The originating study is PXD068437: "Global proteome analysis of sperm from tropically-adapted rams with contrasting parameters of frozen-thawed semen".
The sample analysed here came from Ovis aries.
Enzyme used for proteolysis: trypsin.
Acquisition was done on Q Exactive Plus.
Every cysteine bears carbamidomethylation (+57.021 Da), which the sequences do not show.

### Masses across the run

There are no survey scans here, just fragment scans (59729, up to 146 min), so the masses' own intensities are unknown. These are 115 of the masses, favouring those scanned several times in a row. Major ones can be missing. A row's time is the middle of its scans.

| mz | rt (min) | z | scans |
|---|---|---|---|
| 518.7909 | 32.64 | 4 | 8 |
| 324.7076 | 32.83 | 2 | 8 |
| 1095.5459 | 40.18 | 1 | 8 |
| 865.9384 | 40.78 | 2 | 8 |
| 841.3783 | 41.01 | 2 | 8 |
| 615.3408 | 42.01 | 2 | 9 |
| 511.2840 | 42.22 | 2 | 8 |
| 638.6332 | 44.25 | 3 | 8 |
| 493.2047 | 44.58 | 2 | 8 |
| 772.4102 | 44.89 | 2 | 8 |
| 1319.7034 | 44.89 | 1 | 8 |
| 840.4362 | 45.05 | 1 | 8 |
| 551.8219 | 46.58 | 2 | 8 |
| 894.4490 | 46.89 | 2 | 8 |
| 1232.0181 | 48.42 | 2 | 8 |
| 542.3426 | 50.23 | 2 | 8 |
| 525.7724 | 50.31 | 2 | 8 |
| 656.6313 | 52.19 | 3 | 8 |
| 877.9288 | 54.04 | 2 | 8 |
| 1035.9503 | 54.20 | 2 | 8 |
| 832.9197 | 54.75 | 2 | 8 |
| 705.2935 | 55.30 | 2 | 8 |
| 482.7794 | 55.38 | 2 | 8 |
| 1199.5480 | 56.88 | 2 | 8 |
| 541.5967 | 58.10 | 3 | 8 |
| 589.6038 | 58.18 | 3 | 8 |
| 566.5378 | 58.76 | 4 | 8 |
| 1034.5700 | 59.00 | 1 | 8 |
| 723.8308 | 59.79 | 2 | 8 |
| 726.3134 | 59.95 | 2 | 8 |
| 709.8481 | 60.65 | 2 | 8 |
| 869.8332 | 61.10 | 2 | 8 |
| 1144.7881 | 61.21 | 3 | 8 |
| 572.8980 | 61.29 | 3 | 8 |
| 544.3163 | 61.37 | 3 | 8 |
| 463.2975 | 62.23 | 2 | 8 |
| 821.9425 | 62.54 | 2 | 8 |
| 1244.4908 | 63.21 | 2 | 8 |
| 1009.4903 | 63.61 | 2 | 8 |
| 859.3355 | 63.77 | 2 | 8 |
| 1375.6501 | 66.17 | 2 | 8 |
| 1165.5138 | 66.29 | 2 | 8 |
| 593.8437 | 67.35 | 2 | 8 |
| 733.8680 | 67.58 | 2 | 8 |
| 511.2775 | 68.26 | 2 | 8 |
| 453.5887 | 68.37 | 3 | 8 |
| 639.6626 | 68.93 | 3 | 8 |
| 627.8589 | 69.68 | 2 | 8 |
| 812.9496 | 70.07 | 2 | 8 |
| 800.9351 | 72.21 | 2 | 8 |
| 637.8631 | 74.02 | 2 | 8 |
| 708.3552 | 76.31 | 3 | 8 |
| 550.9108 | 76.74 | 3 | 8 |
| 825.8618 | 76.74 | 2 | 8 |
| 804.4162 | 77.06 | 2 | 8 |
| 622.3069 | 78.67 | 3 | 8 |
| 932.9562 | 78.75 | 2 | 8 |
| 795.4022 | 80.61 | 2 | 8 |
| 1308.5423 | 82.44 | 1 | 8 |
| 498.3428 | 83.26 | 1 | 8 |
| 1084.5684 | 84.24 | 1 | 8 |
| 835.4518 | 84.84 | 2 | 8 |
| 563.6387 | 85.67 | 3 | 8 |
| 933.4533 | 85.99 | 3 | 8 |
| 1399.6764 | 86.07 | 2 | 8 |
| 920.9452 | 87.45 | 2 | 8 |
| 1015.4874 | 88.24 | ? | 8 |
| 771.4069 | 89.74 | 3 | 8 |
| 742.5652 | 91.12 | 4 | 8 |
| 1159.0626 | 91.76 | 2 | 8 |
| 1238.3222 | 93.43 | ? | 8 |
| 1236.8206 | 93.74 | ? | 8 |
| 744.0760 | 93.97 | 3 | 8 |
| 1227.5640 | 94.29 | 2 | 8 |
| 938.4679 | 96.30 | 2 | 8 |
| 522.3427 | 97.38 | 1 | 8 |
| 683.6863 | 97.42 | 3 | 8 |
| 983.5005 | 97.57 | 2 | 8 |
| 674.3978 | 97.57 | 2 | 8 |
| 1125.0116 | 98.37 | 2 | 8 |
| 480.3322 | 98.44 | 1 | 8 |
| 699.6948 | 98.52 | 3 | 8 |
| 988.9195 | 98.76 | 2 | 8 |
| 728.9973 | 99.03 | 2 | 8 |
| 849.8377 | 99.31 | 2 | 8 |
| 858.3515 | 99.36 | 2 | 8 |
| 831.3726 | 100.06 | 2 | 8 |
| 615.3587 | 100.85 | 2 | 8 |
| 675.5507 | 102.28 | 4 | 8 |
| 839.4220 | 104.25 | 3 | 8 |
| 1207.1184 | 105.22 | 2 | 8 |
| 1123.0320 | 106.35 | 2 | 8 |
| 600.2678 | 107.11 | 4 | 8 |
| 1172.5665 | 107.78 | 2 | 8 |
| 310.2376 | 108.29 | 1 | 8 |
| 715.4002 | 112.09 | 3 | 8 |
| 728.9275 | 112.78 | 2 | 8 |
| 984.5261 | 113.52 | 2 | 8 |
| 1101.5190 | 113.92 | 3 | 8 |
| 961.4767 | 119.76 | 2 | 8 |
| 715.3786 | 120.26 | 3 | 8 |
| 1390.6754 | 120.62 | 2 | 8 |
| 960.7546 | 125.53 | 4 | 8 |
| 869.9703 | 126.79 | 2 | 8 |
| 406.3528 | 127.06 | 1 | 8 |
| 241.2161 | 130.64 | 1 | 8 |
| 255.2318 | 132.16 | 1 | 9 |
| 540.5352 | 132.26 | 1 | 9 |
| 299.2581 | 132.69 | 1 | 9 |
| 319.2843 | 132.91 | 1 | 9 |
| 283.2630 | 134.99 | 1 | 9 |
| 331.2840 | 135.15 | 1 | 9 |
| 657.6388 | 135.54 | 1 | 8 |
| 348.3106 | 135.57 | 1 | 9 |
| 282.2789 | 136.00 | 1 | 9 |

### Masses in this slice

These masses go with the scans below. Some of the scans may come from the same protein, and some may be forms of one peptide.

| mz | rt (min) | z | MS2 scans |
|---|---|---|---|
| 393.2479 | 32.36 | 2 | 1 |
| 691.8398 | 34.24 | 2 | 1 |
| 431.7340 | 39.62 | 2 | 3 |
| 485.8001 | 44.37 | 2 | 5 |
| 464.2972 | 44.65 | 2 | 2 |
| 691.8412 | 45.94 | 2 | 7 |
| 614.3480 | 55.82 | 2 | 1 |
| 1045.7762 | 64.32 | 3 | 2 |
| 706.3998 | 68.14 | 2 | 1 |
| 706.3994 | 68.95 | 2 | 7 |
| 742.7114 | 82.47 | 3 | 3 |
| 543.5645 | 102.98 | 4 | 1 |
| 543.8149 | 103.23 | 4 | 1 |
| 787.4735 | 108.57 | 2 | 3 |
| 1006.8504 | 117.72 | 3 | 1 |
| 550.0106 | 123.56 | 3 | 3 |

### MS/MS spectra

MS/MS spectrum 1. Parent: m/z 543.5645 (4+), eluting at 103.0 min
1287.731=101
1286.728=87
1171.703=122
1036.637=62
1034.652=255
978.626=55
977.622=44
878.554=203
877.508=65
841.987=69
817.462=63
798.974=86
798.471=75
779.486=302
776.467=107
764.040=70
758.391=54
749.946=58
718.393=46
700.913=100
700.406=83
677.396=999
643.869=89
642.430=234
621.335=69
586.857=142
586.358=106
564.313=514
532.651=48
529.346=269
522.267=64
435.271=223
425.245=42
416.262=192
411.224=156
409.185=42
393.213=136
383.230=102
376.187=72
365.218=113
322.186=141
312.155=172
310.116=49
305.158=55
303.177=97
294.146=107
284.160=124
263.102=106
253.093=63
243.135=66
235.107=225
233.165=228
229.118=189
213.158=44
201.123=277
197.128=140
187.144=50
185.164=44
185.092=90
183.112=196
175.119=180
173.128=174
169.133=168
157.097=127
What each peak is: y(1) (175.119) | y(3) (303.177) | y(4) (416.262) | y(5) (529.346) | y(6) (642.430) | y(7) (779.486) | y(8) (878.554) | y(9) (977.622) | y(10) (1034.652) | y(11) (1171.703) | y(11)^2+ (586.358) | y(12) (1286.728) | y(12)^2+ (643.869) | y(13)^2+ (700.406) | y(14)^2+ (749.946) | y(15)^2+ (798.471) | y(15)^3+ (532.651) | y(16)^2+ (841.987) | b(2) (229.118) | b(3) (376.187) | a(2) (201.123) | int(SPV) (284.160) | int(DHG) (310.116) | int(DHGV) (409.185) | y(11)^2+ 13C (586.857) | y(13)^2+ 13C (700.913) | y(15)^2+ 13C (798.974) | y(12) 13C (1287.731)
Peptide call: LDFISPVIDHGVVHLILGAR, near certain, 99%

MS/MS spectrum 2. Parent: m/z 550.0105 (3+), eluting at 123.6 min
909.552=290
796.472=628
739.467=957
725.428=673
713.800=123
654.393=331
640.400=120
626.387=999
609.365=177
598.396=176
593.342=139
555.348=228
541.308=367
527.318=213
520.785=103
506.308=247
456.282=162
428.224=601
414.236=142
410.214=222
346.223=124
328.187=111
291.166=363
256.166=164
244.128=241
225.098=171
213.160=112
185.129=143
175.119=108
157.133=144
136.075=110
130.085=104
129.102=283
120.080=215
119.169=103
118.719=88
What each peak is: y(3) (291.166) | y(4) (428.224) | y(5) (541.308) | y(6) (654.393) | y(7) (725.428) | y(8) (796.472) | y(9) (909.552) | b(2) (244.128) | b(4) (456.282) | b(5) (555.348) | b(6) (626.387) | b(7) (739.467) | y(1)-18 (129.102) | y(1)-17 (130.085) | y(4)-18 (410.214) | b(6)-17 (609.365) | a(6) (598.396) | int(AI-28) (157.133) | int(AI) (185.129) | int(VL) (213.160) | int(HS) (225.098) | int(IAA) (256.166) | int(DVL) (328.187)
Peptide call: KDVLVAIIAALLHSGK, near certain, 99%

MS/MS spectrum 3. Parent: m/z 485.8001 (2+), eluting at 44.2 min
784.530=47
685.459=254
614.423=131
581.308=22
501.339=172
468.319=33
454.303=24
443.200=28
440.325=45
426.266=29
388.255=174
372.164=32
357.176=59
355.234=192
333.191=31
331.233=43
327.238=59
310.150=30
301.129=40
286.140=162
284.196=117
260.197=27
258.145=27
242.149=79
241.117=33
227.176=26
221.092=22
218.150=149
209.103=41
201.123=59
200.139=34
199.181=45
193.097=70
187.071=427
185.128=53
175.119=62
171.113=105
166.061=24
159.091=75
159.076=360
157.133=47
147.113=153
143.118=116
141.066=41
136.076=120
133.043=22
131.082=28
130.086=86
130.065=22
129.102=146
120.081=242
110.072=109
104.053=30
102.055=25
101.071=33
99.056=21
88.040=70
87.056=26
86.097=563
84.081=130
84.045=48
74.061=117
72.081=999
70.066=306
What each peak is: y(1) (147.113) | y(2) (218.150) | y(3) (331.233) | y(4) (388.255) | y(5) (501.339) | y(6) (614.423) | y(7) (685.459) | y(8) (784.530) | b(2) (187.071) | b(3) (286.140) | b(4) (357.176) | y(1)-18 (129.102) | y(1)-17 (130.086) | y(2)-18 (200.139) | y(2)-17 (201.123) | a(1) (88.040) | a(2) (159.076) | a(3) (258.145) | int(AV-28) (143.118) | int(AI-28) (157.133) | int(AV) (171.113) | int(AI) (185.128) | int(II-28) (199.181) | int(II) (227.176) | int(AVA) (242.149) | int(VAI) (284.196) | int(AVAI) (355.234) | imm V (72.081) | imm K-17 (84.081) | imm L/I (86.097)
Peptide call: DAVAIIGIAK, near certain, 99%

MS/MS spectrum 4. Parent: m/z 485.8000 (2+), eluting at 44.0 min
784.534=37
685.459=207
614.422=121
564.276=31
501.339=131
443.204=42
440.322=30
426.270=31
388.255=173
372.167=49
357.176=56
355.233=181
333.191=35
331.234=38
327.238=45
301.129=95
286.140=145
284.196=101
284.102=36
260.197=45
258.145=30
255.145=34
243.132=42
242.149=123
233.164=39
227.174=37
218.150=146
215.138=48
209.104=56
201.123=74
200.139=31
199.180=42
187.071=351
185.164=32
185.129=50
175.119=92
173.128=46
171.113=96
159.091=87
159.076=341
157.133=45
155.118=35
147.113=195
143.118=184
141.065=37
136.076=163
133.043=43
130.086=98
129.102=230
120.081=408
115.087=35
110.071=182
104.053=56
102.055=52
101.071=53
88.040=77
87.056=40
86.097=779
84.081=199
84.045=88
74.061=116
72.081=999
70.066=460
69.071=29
The same precursor as scan 3 and at about the same time. Recurring here: scan 3's y(1), y(2), y(3), y(4), y(5), y(6), y(7) and y(8).
What each peak is: y(1) (147.113) | y(2) (218.150) | y(3) (331.234) | y(4) (388.255) | y(5) (501.339) | y(6) (614.422) | y(7) (685.459) | y(8) (784.534) | b(2) (187.071) | b(3) (286.140) | b(4) (357.176) | y(1)-18 (129.102) | y(1)-17 (130.086) | y(2)-18 (200.139) | y(2)-17 (201.123) | a(1) (88.040) | a(2) (159.076) | a(3) (258.145) | int(AV-28) (143.118) | int(AI-28) (157.133) | int(AV) (171.113) | int(AI) (185.129) | int(II-28) (199.180) | int(II) (227.174) | int(AVA) (242.149) | int(VAI) (284.196) | int(AVAI) (355.233) | imm V (72.081) | imm K-17 (84.081) | imm L/I (86.097)
Peptide call: DAVAIIGIAK, near certain, 99%

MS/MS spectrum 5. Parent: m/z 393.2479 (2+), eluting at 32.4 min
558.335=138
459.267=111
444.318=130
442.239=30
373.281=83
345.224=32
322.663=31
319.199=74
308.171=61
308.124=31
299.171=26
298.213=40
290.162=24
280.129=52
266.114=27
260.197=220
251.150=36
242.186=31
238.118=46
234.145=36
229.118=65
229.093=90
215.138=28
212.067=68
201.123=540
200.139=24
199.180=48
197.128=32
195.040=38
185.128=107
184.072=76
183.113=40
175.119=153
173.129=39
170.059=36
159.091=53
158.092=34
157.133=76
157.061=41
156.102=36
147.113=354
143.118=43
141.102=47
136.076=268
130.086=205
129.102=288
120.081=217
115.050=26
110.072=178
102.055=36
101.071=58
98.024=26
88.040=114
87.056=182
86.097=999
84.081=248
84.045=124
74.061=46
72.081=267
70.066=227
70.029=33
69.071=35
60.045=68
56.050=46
What each peak is: y(1) (147.113) | y(2) (260.197) | y(3) (373.281) | y(4) (444.318) | b(2) (229.093) | y(1)-18 (129.102) | y(1)-17 (130.086) | y(2)-18 (242.186) | b(2)-17 (212.067) | a(1) (87.056) | int(IAL) (298.213) | int(NIA) (299.171) | imm K-17 (84.081) | imm L/I (86.097)
Peptide call: NNIALLK, near certain, 98%

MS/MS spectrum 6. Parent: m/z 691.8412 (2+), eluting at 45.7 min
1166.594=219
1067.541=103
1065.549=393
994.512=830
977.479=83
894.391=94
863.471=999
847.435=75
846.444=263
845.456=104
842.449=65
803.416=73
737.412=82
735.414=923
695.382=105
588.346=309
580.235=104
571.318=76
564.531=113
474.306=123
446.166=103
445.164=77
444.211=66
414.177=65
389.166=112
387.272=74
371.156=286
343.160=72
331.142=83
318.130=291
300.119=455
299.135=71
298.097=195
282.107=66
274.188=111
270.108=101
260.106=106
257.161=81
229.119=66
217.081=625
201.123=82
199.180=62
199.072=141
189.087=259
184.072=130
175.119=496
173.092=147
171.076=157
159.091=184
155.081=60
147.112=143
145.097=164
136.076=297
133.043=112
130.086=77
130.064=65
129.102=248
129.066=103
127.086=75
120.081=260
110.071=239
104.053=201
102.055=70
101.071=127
What each peak is: y(1) (175.119) | y(2) (274.188) | y(3) (387.272) | y(4) (474.306) | y(5) (588.346) | y(6) (735.414) | y(7) (863.471) | y(8) (994.512) | y(9) (1065.549) | y(10) (1166.594) | b(2) (217.081) | b(3) (318.130) | b(4) (389.166) | y(2)-17 (257.161) | y(5)-17 (571.318) | y(7)-18 (845.456) | y(7)-17 (846.444) | y(8)-17 (977.479) | b(2)-18 (199.072) | b(3)-18 (300.119) | b(4)-18 (371.156) | a(2) (189.087) | int(TA-28) (145.097) | int(TA-18) (155.081) | int(TA) (173.092) | int(SL) (201.123) | int(MQ) (260.106) | int(AMQ) (331.142) | imm Q (101.071) | imm M (104.053) | imm F (120.081)
Peptide call: TDTAMQFNSLVR, near certain, 99%

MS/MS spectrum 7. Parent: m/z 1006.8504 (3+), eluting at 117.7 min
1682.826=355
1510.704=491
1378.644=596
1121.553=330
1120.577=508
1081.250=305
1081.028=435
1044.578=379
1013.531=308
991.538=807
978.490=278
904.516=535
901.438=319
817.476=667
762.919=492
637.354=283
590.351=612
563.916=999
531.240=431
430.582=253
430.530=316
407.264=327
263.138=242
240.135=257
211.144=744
What each peak is: y(6) (590.351) | y(9) (817.476) | y(10) (904.516) | y(11) (991.538) | y(12) (1120.577) | y(14) (1378.644) | b(5) (531.240) | b(9) (1013.531)
Peptide call: DVTNTLQQLPLLTAMEEESSGGISGSLVK isolated at M+1, very likely, 90%

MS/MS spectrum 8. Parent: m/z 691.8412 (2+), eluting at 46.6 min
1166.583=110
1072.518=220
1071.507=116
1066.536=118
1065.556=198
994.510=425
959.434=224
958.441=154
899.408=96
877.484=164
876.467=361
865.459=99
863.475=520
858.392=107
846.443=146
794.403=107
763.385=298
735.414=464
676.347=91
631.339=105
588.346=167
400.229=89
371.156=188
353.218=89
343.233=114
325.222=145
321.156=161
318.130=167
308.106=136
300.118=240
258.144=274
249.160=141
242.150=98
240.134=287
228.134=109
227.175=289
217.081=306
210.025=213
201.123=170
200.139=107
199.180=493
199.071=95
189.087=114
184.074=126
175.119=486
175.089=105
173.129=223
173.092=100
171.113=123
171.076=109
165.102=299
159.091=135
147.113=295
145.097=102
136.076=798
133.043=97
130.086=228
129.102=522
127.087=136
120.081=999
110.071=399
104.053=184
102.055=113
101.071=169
The same precursor as scan 6. Recurring here: scan 6's b(3), y(1), y(5), y(6), y(7), y(8), y(9) and y(10).
What each peak is: y(1) (175.119) | y(5) (588.346) | y(6) (735.414) | y(7) (863.475) | y(8) (994.510) | y(9) (1065.556) | y(10) (1166.583) | b(2) (217.081) | b(3) (318.130) | y(7)-17 (846.443) | b(2)-18 (199.071) | b(3)-18 (300.118) | b(4)-18 (371.156) | a(2) (189.087) | imm Q (101.071) | imm M (104.053) | imm F (120.081)
Peptide call: TDTAMQFNSLVR, near certain, 99%

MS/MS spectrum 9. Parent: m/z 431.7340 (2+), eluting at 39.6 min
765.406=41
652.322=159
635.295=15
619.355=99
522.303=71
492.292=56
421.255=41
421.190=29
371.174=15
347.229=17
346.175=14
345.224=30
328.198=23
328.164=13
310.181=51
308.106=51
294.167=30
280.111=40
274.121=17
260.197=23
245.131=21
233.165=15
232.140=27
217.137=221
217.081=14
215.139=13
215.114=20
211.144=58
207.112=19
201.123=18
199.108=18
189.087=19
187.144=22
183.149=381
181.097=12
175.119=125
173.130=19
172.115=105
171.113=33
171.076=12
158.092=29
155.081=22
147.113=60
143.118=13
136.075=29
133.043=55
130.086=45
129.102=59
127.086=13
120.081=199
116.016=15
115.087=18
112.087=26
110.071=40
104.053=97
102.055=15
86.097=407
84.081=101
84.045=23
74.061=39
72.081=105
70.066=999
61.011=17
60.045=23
What each peak is: y(1) (175.119) | y(2) (232.140) | y(3) (345.224) | y(4) (492.292) | y(5) (652.322) | y(6) (765.406) | b(2) (211.144) | b(3) (371.174) | y(1)-17 (158.092) | y(2)-17 (215.114) | y(3)-17 (328.198) | y(5)-17 (635.295) | a(2) (183.149) | int(LG-28) (143.118) | int(LG) (171.113) | int(IC) (274.121) | int(CF-28) (280.111) | int(CF) (308.106) | int(ICF) (421.190) | imm P (70.066) | imm L/I (86.097) | imm R-17 (112.087) | imm F (120.081) | imm C(cam) (133.043)
Peptide call: PICFLGR, near certain, 99%

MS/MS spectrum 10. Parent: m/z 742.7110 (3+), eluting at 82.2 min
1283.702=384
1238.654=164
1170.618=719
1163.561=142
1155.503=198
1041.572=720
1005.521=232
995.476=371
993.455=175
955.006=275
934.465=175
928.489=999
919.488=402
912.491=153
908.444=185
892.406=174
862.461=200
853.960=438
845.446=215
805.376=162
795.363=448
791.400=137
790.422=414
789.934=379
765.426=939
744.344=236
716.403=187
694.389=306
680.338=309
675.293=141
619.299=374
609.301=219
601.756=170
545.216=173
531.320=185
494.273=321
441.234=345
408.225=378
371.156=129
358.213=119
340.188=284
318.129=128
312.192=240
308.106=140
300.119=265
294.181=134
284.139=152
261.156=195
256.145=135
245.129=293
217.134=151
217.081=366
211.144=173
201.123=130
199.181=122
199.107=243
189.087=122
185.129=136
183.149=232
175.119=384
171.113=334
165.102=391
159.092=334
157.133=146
Against scan 6, the neutral mass is about 843.44 Da heavier. Shared peaks include that scan's b(2), b(3) and y(1).
What each peak is: y(1) (175.119) | y(7) (862.461) | y(12)^2+ (716.403) | y(13)^2+ (789.934) | y(14)^2+ (853.960) | y(15)^2+ (919.488) | y(16)^2+ (955.006) | y(17)^2+ (1005.521) | b(2) (217.081) | b(3) (318.129) | y(7)-17 (845.446) | b(3)-18 (300.119) | b(4)-18 (371.156) | a(2) (189.087)
Peptide call: TDTAMQFNSLVRPICFLGR, very likely, 90%

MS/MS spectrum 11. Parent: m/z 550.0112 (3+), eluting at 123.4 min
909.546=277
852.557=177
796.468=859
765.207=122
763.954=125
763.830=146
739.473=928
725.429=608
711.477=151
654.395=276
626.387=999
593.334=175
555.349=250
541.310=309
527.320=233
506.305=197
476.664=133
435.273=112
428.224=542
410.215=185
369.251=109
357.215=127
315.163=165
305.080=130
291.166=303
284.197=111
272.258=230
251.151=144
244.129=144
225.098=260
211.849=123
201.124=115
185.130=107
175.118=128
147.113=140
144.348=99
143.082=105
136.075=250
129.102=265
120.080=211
Same precursor as scan 2 and at about the same time. Shared peaks include that scan's b(7), y(3), y(4), y(5), y(6), y(7), y(8) and y(9).
What each peak is: y(1) (147.113) | y(3) (291.166) | y(4) (428.224) | y(5) (541.310) | y(6) (654.395) | y(7) (725.429) | y(8) (796.468) | y(9) (909.546) | b(2) (244.129) | b(5) (555.349) | b(6) (626.387) | b(7) (739.473) | b(8) (852.557) | y(1)-18 (129.102) | y(4)-18 (410.215) | a(7) (711.477) | int(AA) (143.082) | int(AI) (185.130) | int(HS) (225.098) | int(LH) (251.151) | int(LVA) (284.197) | int(AIIA) (369.251) | int(ALLH) (435.273)
Peptide call: KDVLVAIIAALLHSGK, near certain, 99%

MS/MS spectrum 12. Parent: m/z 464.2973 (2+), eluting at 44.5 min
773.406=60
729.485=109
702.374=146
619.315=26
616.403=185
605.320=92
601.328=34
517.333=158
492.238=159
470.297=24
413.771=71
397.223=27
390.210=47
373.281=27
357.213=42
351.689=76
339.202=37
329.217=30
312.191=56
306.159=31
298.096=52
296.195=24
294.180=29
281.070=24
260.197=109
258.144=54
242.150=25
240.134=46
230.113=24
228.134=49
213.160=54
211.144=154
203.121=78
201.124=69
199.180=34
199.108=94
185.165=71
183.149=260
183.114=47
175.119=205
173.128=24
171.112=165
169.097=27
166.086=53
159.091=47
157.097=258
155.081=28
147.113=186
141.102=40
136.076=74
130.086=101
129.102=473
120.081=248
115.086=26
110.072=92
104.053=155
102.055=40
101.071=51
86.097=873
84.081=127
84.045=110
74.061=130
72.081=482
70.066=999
What each peak is: y(1) (147.113) | y(2) (260.197) | y(3) (373.281) | y(5) (517.333) | y(6) (616.403) | y(7) (729.485) | y(8)^2+ (413.771) | b(2) (199.108) | b(3) (312.191) | y(1)-18 (129.102) | y(1)-17 (130.086) | b(3)-18 (294.180) | a(1) (74.061) | a(2) (171.112) | int(VG) (157.097) | int(SL-28) (173.128) | int(SL-18) (183.114) | int(PL-28) (183.149) | int(LV-28) (185.165) | int(SL) (201.124) | int(PL) (211.144) | int(LV) (213.160) | int(GSL-18) (240.134) | int(GSL) (258.144) | int(LVGS) (357.213) | imm P (70.066) | imm V (72.081) | imm K-17 (84.081) | imm L/I (86.097)
Peptide call: TPLVGSLLK, near certain, 99%

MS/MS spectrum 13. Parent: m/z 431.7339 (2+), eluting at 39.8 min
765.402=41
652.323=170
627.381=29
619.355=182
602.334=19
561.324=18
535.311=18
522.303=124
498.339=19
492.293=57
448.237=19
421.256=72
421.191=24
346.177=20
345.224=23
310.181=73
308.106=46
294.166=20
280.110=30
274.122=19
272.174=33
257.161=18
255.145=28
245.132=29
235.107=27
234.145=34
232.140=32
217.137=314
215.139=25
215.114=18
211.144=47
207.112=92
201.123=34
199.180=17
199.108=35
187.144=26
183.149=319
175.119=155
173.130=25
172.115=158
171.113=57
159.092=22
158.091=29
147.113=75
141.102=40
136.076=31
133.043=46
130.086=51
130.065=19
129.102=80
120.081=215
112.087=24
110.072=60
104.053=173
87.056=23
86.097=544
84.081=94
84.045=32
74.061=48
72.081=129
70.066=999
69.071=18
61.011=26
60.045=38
Same precursor as scan 9 and at about the same time. Shared peaks include that scan's b(2), y(1), y(2), y(3), y(4), y(5) and y(6).
What each peak is: y(1) (175.119) | y(2) (232.140) | y(3) (345.224) | y(4) (492.293) | y(5) (652.323) | y(6) (765.402) | b(2) (211.144) | y(1)-17 (158.091) | y(2)-17 (215.114) | a(2) (183.149) | int(LG) (171.113) | int(IC) (274.122) | int(CF-28) (280.110) | int(CF) (308.106) | int(ICF) (421.191) | imm P (70.066) | imm L/I (86.097) | imm R-17 (112.087) | imm F (120.081) | imm C(cam) (133.043)
Peptide call: PICFLGR, very likely, 90%

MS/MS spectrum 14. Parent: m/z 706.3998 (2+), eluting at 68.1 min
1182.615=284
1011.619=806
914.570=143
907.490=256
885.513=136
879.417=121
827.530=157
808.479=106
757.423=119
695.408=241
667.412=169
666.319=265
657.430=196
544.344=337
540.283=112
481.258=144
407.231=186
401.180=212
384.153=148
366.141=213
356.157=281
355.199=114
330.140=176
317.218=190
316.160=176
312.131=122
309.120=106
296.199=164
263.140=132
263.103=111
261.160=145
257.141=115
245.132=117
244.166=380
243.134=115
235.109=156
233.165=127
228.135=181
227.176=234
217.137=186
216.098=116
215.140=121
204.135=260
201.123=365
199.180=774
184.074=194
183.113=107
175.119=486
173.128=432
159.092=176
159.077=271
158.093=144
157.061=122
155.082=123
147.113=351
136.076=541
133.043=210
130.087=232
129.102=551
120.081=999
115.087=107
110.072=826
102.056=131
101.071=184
What each peak is: y(1) (147.113) | y(2) (204.135) | y(3) (317.218) | y(6) (544.344) | y(7) (657.430) | y(9) (827.530) | y(10) (914.570) | y(11) (1011.619) | b(2) (159.077) | b(3) (216.098) | b(4) (330.140) | b(5) (401.180) | y(1)-18 (129.102) | y(1)-17 (130.087) | b(4)-18 (312.131) | b(5)-17 (384.153) | int(LGG) (228.135) | int(PSGL) (355.199)
Peptide call: TGGNAPSGLLGGLLGK, near certain, 99%

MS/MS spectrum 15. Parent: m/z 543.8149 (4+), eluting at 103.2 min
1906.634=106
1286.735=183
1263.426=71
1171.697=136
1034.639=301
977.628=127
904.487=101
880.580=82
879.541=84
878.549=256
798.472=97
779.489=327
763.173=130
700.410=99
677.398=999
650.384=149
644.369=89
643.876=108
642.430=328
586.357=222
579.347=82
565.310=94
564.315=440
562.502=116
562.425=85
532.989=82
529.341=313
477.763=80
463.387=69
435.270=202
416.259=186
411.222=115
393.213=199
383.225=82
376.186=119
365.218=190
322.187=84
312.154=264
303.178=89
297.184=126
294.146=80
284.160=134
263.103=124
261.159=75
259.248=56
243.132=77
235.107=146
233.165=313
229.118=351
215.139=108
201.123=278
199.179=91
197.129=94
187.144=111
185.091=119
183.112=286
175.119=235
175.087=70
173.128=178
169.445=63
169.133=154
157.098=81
What each peak is: y(1) (175.119) | y(3) (303.178) | y(4) (416.259) | y(5) (529.341) | y(6) (642.430) | y(7) (779.489) | y(8) (878.549) | y(9) (977.628) | y(10) (1034.639) | y(11) (1171.697) | y(11)^2+ (586.357) | y(12) (1286.735) | y(12)^2+ (643.876) | y(13)^2+ (700.410) | y(15)^2+ (798.472) | b(2) (229.118) | b(3) (376.186) | a(2) (201.123) | int(SPV) (284.160)
Peptide call: LDFISPVIDHGVVHLILGAR isolated at M+1, near certain, 99%

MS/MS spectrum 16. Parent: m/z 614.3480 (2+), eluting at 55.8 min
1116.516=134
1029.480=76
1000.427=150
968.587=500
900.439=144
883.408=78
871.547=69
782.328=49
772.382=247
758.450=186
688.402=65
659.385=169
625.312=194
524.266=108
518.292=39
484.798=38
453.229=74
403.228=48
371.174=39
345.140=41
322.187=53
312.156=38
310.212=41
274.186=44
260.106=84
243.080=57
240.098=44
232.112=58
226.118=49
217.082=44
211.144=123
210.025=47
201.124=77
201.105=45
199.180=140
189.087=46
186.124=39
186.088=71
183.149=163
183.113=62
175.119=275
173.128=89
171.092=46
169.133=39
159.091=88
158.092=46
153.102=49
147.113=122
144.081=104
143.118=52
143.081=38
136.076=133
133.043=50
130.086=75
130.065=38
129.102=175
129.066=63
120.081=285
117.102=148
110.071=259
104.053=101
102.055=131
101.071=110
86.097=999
What each peak is: y(1) (175.119) | y(6) (659.385) | y(7) (758.450) | y(9) (968.587) | y(9)^2+ (484.798) | b(2) (260.106) | y(1)-17 (158.092) | a(2) (232.112) | int(PLV) (310.212) | int(CPL) (371.174) | imm L/I (86.097) | imm C(cam) (133.043)
Peptide call: VCPLVNAVLSR, near certain, 99%

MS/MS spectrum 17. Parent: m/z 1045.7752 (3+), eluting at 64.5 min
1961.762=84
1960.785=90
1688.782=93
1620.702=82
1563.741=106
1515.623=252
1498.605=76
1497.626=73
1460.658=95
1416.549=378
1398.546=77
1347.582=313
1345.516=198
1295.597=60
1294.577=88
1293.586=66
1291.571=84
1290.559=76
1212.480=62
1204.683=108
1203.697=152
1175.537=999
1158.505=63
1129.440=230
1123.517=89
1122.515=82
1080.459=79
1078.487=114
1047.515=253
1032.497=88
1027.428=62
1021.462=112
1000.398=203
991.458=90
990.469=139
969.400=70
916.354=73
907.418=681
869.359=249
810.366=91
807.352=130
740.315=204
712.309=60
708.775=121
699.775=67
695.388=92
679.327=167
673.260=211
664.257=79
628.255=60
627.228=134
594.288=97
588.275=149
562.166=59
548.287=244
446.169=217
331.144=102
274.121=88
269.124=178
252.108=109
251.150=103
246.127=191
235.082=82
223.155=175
What each peak is: y(4) (548.287) | y(5) (679.327) | y(6) (810.366) | y(7) (907.418) | y(8) (1021.462) | y(9) (1078.487) | y(10) (1175.537) | y(10)^2+ (588.275) | y(11) (1290.559) | y(12) (1347.582) | y(13) (1460.658) | y(14) (1620.702) | b(6) (627.228) | b(7) (740.315) | b(8) (869.359) | b(9) (1000.398) | b(10) (1129.440) | b(12) (1345.516) | b(12)^2+ (673.260) | b(13) (1416.549) | b(13)^2+ (708.775) | b(14) (1515.623) | b(18) (1960.785) | y(10)-17 (1158.505) | b(11)-18 (1212.480) | b(12)-18^2+ (664.257) | b(13)-18 (1398.546) | b(13)-18^2+ (699.775) | b(14)-17 (1498.605) | int(HL-28) (223.155) | int(CL-28) (246.127) | int(HL) (251.150) | int(NH) (252.108) | int(PGN) (269.124) | int(CL) (274.121) | int(AVC) (331.144) | int(DAVC) (446.169) | int(PGNPMM) (628.255) | y(11) 13C (1291.571)
Peptide call: TGCGNHLEMETDAVCLGDPGNPMMCQLK, near certain, 99%

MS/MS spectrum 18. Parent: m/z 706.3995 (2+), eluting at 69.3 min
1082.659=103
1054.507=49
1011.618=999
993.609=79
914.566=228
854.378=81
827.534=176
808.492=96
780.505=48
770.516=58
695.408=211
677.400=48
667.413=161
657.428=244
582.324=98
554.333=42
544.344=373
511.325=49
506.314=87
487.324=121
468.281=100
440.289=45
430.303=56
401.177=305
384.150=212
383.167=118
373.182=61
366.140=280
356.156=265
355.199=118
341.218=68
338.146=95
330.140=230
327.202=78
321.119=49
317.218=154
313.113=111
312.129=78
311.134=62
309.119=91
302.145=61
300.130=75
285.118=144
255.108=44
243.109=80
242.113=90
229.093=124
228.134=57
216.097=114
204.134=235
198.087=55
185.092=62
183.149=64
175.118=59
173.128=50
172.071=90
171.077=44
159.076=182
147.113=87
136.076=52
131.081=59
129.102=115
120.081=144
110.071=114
Same precursor as scan 14. The peaks in common include scan 14's y(1), y(2), y(3), y(6), y(7), y(9), y(10) and y(11).
What each peak is: y(1) (147.113) | y(2) (204.134) | y(3) (317.218) | y(4) (430.303) | y(5) (487.324) | y(6) (544.344) | y(7) (657.428) | y(8) (770.516) | y(9) (827.534) | y(10) (914.566) | y(11) (1011.618) | y(11)^2+ (506.314) | y(12) (1082.659) | b(2) (159.076) | b(3) (216.097) | b(4) (330.140) | b(5) (401.177) | y(1)-18 (129.102) | y(11)-18 (993.609) | b(3)-18 (198.087) | b(4)-18 (312.129) | b(4)-17 (313.113) | b(5)-18 (383.167) | b(5)-17 (384.150) | a(2) (131.081) | a(4) (302.145) | a(5) (373.182) | int(GN) (172.071) | int(PS) (185.092) | int(LGG) (228.134) | int(GGN) (229.093) | int(PSG) (242.113) | int(GNA) (243.109) | int(GGNA) (300.130) | int(GLLG) (341.218) | int(PSGL) (355.199) | int(PSGLL) (468.281)
Peptide call: TGGNAPSGLLGGLLGK, near certain, 99%

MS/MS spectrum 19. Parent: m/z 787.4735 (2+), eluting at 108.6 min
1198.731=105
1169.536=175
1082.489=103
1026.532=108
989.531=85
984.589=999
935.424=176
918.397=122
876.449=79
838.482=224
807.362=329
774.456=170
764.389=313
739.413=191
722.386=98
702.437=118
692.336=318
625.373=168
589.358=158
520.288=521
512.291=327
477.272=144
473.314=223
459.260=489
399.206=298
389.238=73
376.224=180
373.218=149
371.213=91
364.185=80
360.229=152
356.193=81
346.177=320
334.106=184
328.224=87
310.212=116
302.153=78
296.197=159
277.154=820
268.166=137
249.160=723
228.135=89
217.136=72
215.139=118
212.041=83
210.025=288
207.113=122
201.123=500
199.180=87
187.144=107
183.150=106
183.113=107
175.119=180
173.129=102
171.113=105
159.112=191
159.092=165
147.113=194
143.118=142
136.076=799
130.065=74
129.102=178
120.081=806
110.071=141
What each peak is: y(1) (147.113) | y(3) (360.229) | y(4) (473.314) | y(7) (774.456) | y(9) (984.589) | y(11) (1198.731) | b(2) (277.154) | b(3) (376.224) | b(4) (477.272) | y(1)-18 (129.102) | b(4)-18 (459.260) | a(2) (249.160) | int(PLG) (268.166) | int(LGM) (302.153) | int(YVT-18) (346.177) | int(YVT) (364.185) | int(PLGM) (399.206) | int(PLGMI) (512.291) | int(PLGMIL) (625.373) | imm Y (136.076)
Peptide call: LYVTIPLGMILNVK, near certain, 99%

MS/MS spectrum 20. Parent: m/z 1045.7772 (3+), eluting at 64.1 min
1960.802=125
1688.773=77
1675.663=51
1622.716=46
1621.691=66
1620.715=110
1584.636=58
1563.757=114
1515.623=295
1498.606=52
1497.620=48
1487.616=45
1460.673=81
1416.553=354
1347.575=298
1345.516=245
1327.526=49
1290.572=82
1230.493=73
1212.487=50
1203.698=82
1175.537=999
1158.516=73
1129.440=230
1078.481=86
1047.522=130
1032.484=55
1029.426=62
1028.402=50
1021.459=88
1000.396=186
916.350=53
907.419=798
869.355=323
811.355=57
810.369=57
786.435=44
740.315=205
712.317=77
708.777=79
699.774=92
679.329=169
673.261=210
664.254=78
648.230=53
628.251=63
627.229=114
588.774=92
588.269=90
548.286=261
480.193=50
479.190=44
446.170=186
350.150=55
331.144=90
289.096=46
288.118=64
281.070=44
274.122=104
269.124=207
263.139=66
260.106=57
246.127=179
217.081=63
The same precursor as scan 17 and at about the same time. The peaks in common include that scan's y(8), y(9), y(10), y(10)^2+, y(11), y(12), y(13) and y(14).
What each peak is: y(4) (548.286) | y(5) (679.329) | y(6) (810.369) | y(7) (907.419) | y(8) (1021.459) | y(9) (1078.481) | y(10) (1175.537) | y(10)^2+ (588.269) | y(11) (1290.572) | y(12) (1347.575) | y(13) (1460.673) | y(14) (1620.715) | b(6) (627.229) | b(7) (740.315) | b(8) (869.355) | b(9) (1000.396) | b(10) (1129.440) | b(11) (1230.493) | b(12) (1345.516) | b(12)^2+ (673.261) | b(13) (1416.553) | b(13)^2+ (708.777) | b(14) (1515.623) | b(15) (1675.663) | b(18) (1960.802) | b(19)^2+ (1029.426) | y(10)-17 (1158.516) | b(11)-18 (1212.487) | b(12)-18 (1327.526) | b(12)-18^2+ (664.254) | b(13)-18^2+ (699.774) | b(14)-18 (1497.620) | b(14)-17 (1498.606) | a(7) (712.317) | int(TD) (217.081) | int(CL-28) (246.127) | int(VC) (260.106) | int(PGN) (269.124) | int(CL) (274.122) | int(TDA) (288.118) | int(CQ) (289.096) | int(AVC) (331.144) | int(DAVC) (446.170) | int(PMMCQ) (648.230) | y(10)^2+ 13C (588.774)
Peptide call: TGCGNHLEMETDAVCLGDPGNPMMCQLK, near certain, 99%

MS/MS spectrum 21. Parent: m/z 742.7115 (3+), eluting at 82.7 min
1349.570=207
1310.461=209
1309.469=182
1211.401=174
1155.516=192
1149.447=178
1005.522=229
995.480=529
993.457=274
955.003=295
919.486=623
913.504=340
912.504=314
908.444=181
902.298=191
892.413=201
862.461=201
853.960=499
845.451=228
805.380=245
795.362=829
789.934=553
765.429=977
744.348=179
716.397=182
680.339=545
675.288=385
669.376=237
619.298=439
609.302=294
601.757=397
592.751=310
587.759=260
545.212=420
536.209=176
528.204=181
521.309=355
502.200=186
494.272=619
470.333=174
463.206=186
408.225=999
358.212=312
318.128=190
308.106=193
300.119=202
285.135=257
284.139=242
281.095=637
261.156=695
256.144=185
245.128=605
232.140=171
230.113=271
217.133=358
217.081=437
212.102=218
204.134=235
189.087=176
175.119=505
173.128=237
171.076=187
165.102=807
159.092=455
Same precursor as scan 10 and at about the same time. The peaks in common include scan 10's y(1), y(7), y(12)^2+, y(13)^2+, y(14)^2+, y(15)^2+, y(16)^2+ and y(17)^2+.
What each peak is: y(1) (175.119) | y(2) (232.140) | y(7) (862.461) | y(12)^2+ (716.397) | y(13)^2+ (789.934) | y(14)^2+ (853.960) | y(15)^2+ (919.486) | y(16)^2+ (955.003) | y(17)^2+ (1005.522) | b(2) (217.081) | b(3) (318.128) | b(3)-18 (300.119) | b(5)-18 (502.200) | a(2) (189.087)
Peptide call: TDTAMQFNSLVRPICFLGR, near certain, 99%

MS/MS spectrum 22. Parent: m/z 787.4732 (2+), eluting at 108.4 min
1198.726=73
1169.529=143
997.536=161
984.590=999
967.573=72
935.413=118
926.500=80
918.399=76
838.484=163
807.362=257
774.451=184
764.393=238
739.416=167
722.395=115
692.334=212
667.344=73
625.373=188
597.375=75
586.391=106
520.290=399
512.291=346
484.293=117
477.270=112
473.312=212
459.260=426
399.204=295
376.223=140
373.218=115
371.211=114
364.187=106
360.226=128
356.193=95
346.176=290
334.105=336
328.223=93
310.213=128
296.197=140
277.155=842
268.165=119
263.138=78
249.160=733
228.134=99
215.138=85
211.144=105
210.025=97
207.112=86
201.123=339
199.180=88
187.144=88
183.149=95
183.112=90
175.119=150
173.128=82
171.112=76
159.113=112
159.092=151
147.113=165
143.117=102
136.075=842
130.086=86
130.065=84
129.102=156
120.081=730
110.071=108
The same precursor as scan 19 and at about the same time. Recurring here: scan 19's b(3), b(4), y(1), y(3), y(4), y(7), y(9) and y(11).
What each peak is: y(1) (147.113) | y(3) (360.226) | y(4) (473.312) | y(5) (586.391) | y(7) (774.451) | y(9) (984.590) | y(11) (1198.726) | b(2) (277.155) | b(3) (376.223) | b(4) (477.270) | y(1)-18 (129.102) | y(1)-17 (130.086) | y(9)-17 (967.573) | b(4)-18 (459.260) | a(2) (249.160) | int(LG-28) (143.117) | int(LG) (171.112) | int(VT-28) (173.128) | int(VT-18) (183.112) | int(IP-28) (183.149) | int(TI-28) (187.144) | int(VT) (201.123) | int(IP) (211.144) | int(TI) (215.138) | int(LN) (228.134) | int(YV) (263.138) | int(PLG) (268.165) | int(YVT-18) (346.176) | int(YVT) (364.187) | int(PLGM) (399.204) | int(PLGMI) (512.291) | int(PLGMIL) (625.373) | imm Y (136.075)
Peptide call: LYVTIPLGMILNVK, near certain, 99%

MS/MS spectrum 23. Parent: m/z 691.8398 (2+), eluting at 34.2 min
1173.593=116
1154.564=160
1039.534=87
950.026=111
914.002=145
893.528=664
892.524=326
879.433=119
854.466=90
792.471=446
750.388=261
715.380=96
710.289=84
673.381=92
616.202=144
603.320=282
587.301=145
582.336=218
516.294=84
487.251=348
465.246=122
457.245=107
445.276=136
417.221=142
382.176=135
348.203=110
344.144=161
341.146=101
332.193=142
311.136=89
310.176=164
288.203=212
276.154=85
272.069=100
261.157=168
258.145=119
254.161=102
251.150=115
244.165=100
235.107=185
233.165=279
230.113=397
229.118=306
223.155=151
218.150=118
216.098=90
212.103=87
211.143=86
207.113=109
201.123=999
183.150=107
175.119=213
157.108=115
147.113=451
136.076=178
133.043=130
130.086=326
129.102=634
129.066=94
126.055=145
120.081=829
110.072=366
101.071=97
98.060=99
What each peak is: y(1) (147.113) | y(3) (332.193) | y(4) (445.276) | y(5) (582.336) | y(7) (792.471) | y(9) (1039.534) | y(10) (1154.564) | b(2) (229.118) | b(3) (344.144) | y(1)-18 (129.102) | y(1)-17 (130.086) | y(2)-17 (258.145) | a(2) (201.123) | int(PLH) (348.203) | imm Q (101.071) | imm H (110.072) | imm C(cam) (133.043)
Peptide call: DIDSCPLHIGQK, near certain, 99%

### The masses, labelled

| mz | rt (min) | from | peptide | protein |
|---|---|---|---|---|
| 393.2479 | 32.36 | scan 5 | NNIALLK | PRSS54 |
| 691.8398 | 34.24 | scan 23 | DIDSCPLHIGQK | PRSS54 |
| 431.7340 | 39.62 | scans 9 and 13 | PICFLGR | PRSS54 |
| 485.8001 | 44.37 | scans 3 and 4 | DAVAIIGIAK | PRSS54 |
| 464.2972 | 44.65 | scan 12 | TPLVGSLLK | BPI fold-containing family A member 1 (A0A836CWP6) |
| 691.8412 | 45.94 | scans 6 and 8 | TDTAMQFNSLVR | PRSS54 |
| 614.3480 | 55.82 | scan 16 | VCPLVNAVLSR | BPI fold-containing family A member 1 (A0A836CWP6) |
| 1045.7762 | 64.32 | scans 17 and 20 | TGCGNHLEMETDAVCLGDPGNPMMCQLK | PRSS54 |
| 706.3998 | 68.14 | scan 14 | TGGNAPSGLLGGLLGK | BPI fold-containing family A member 1 (A0A836CWP6) |
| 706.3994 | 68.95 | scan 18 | TGGNAPSGLLGGLLGK | BPI fold-containing family A member 1 (A0A836CWP6) |
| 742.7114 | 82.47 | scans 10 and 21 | TDTAMQFNSLVRPICFLGR | PRSS54 |
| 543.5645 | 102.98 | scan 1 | LDFISPVIDHGVVHLILGAR | BPI fold-containing family A member 1 (A0A836CWP6) |
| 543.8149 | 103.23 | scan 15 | LDFISPVIDHGVVHLILGAR isolated at M+1 | BPI fold-containing family A member 1 (A0A836CWP6) |
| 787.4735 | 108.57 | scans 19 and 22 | LYVTIPLGMILNVK | BPI fold-containing family A member 1 (A0A836CWP6) |
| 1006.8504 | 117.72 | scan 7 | DVTNTLQQLPLLTAMEEESSGGISGSLVK isolated at M+1 | BPI fold-containing family A member 1 (A0A836CWP6) |
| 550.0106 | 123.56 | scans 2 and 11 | KDVLVAIIAALLHSGK | BPI fold-containing family A member 1 (A0A836CWP6) |

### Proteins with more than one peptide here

- Scans 1, 2, 7, 11, 12, 14, 15, 16, 18, 19 and 22: 7 peptides of BPI fold-containing family A member 1 (JEQ12_004560, A0A836CWP6). These scans cover residues 79-94, 129-151, 222-232, 347-375, 529-548 and 583-598 of its 1285 residues.
- Scans 3, 4, 5, 6, 8, 9, 10, 13, 17, 20, 21 and 23: 7 peptides of Serine protease 54 (PRSS54, A0AC11E1F6). These scans cover residues 79-88, 117-142 and 180-219 of its 403 residues.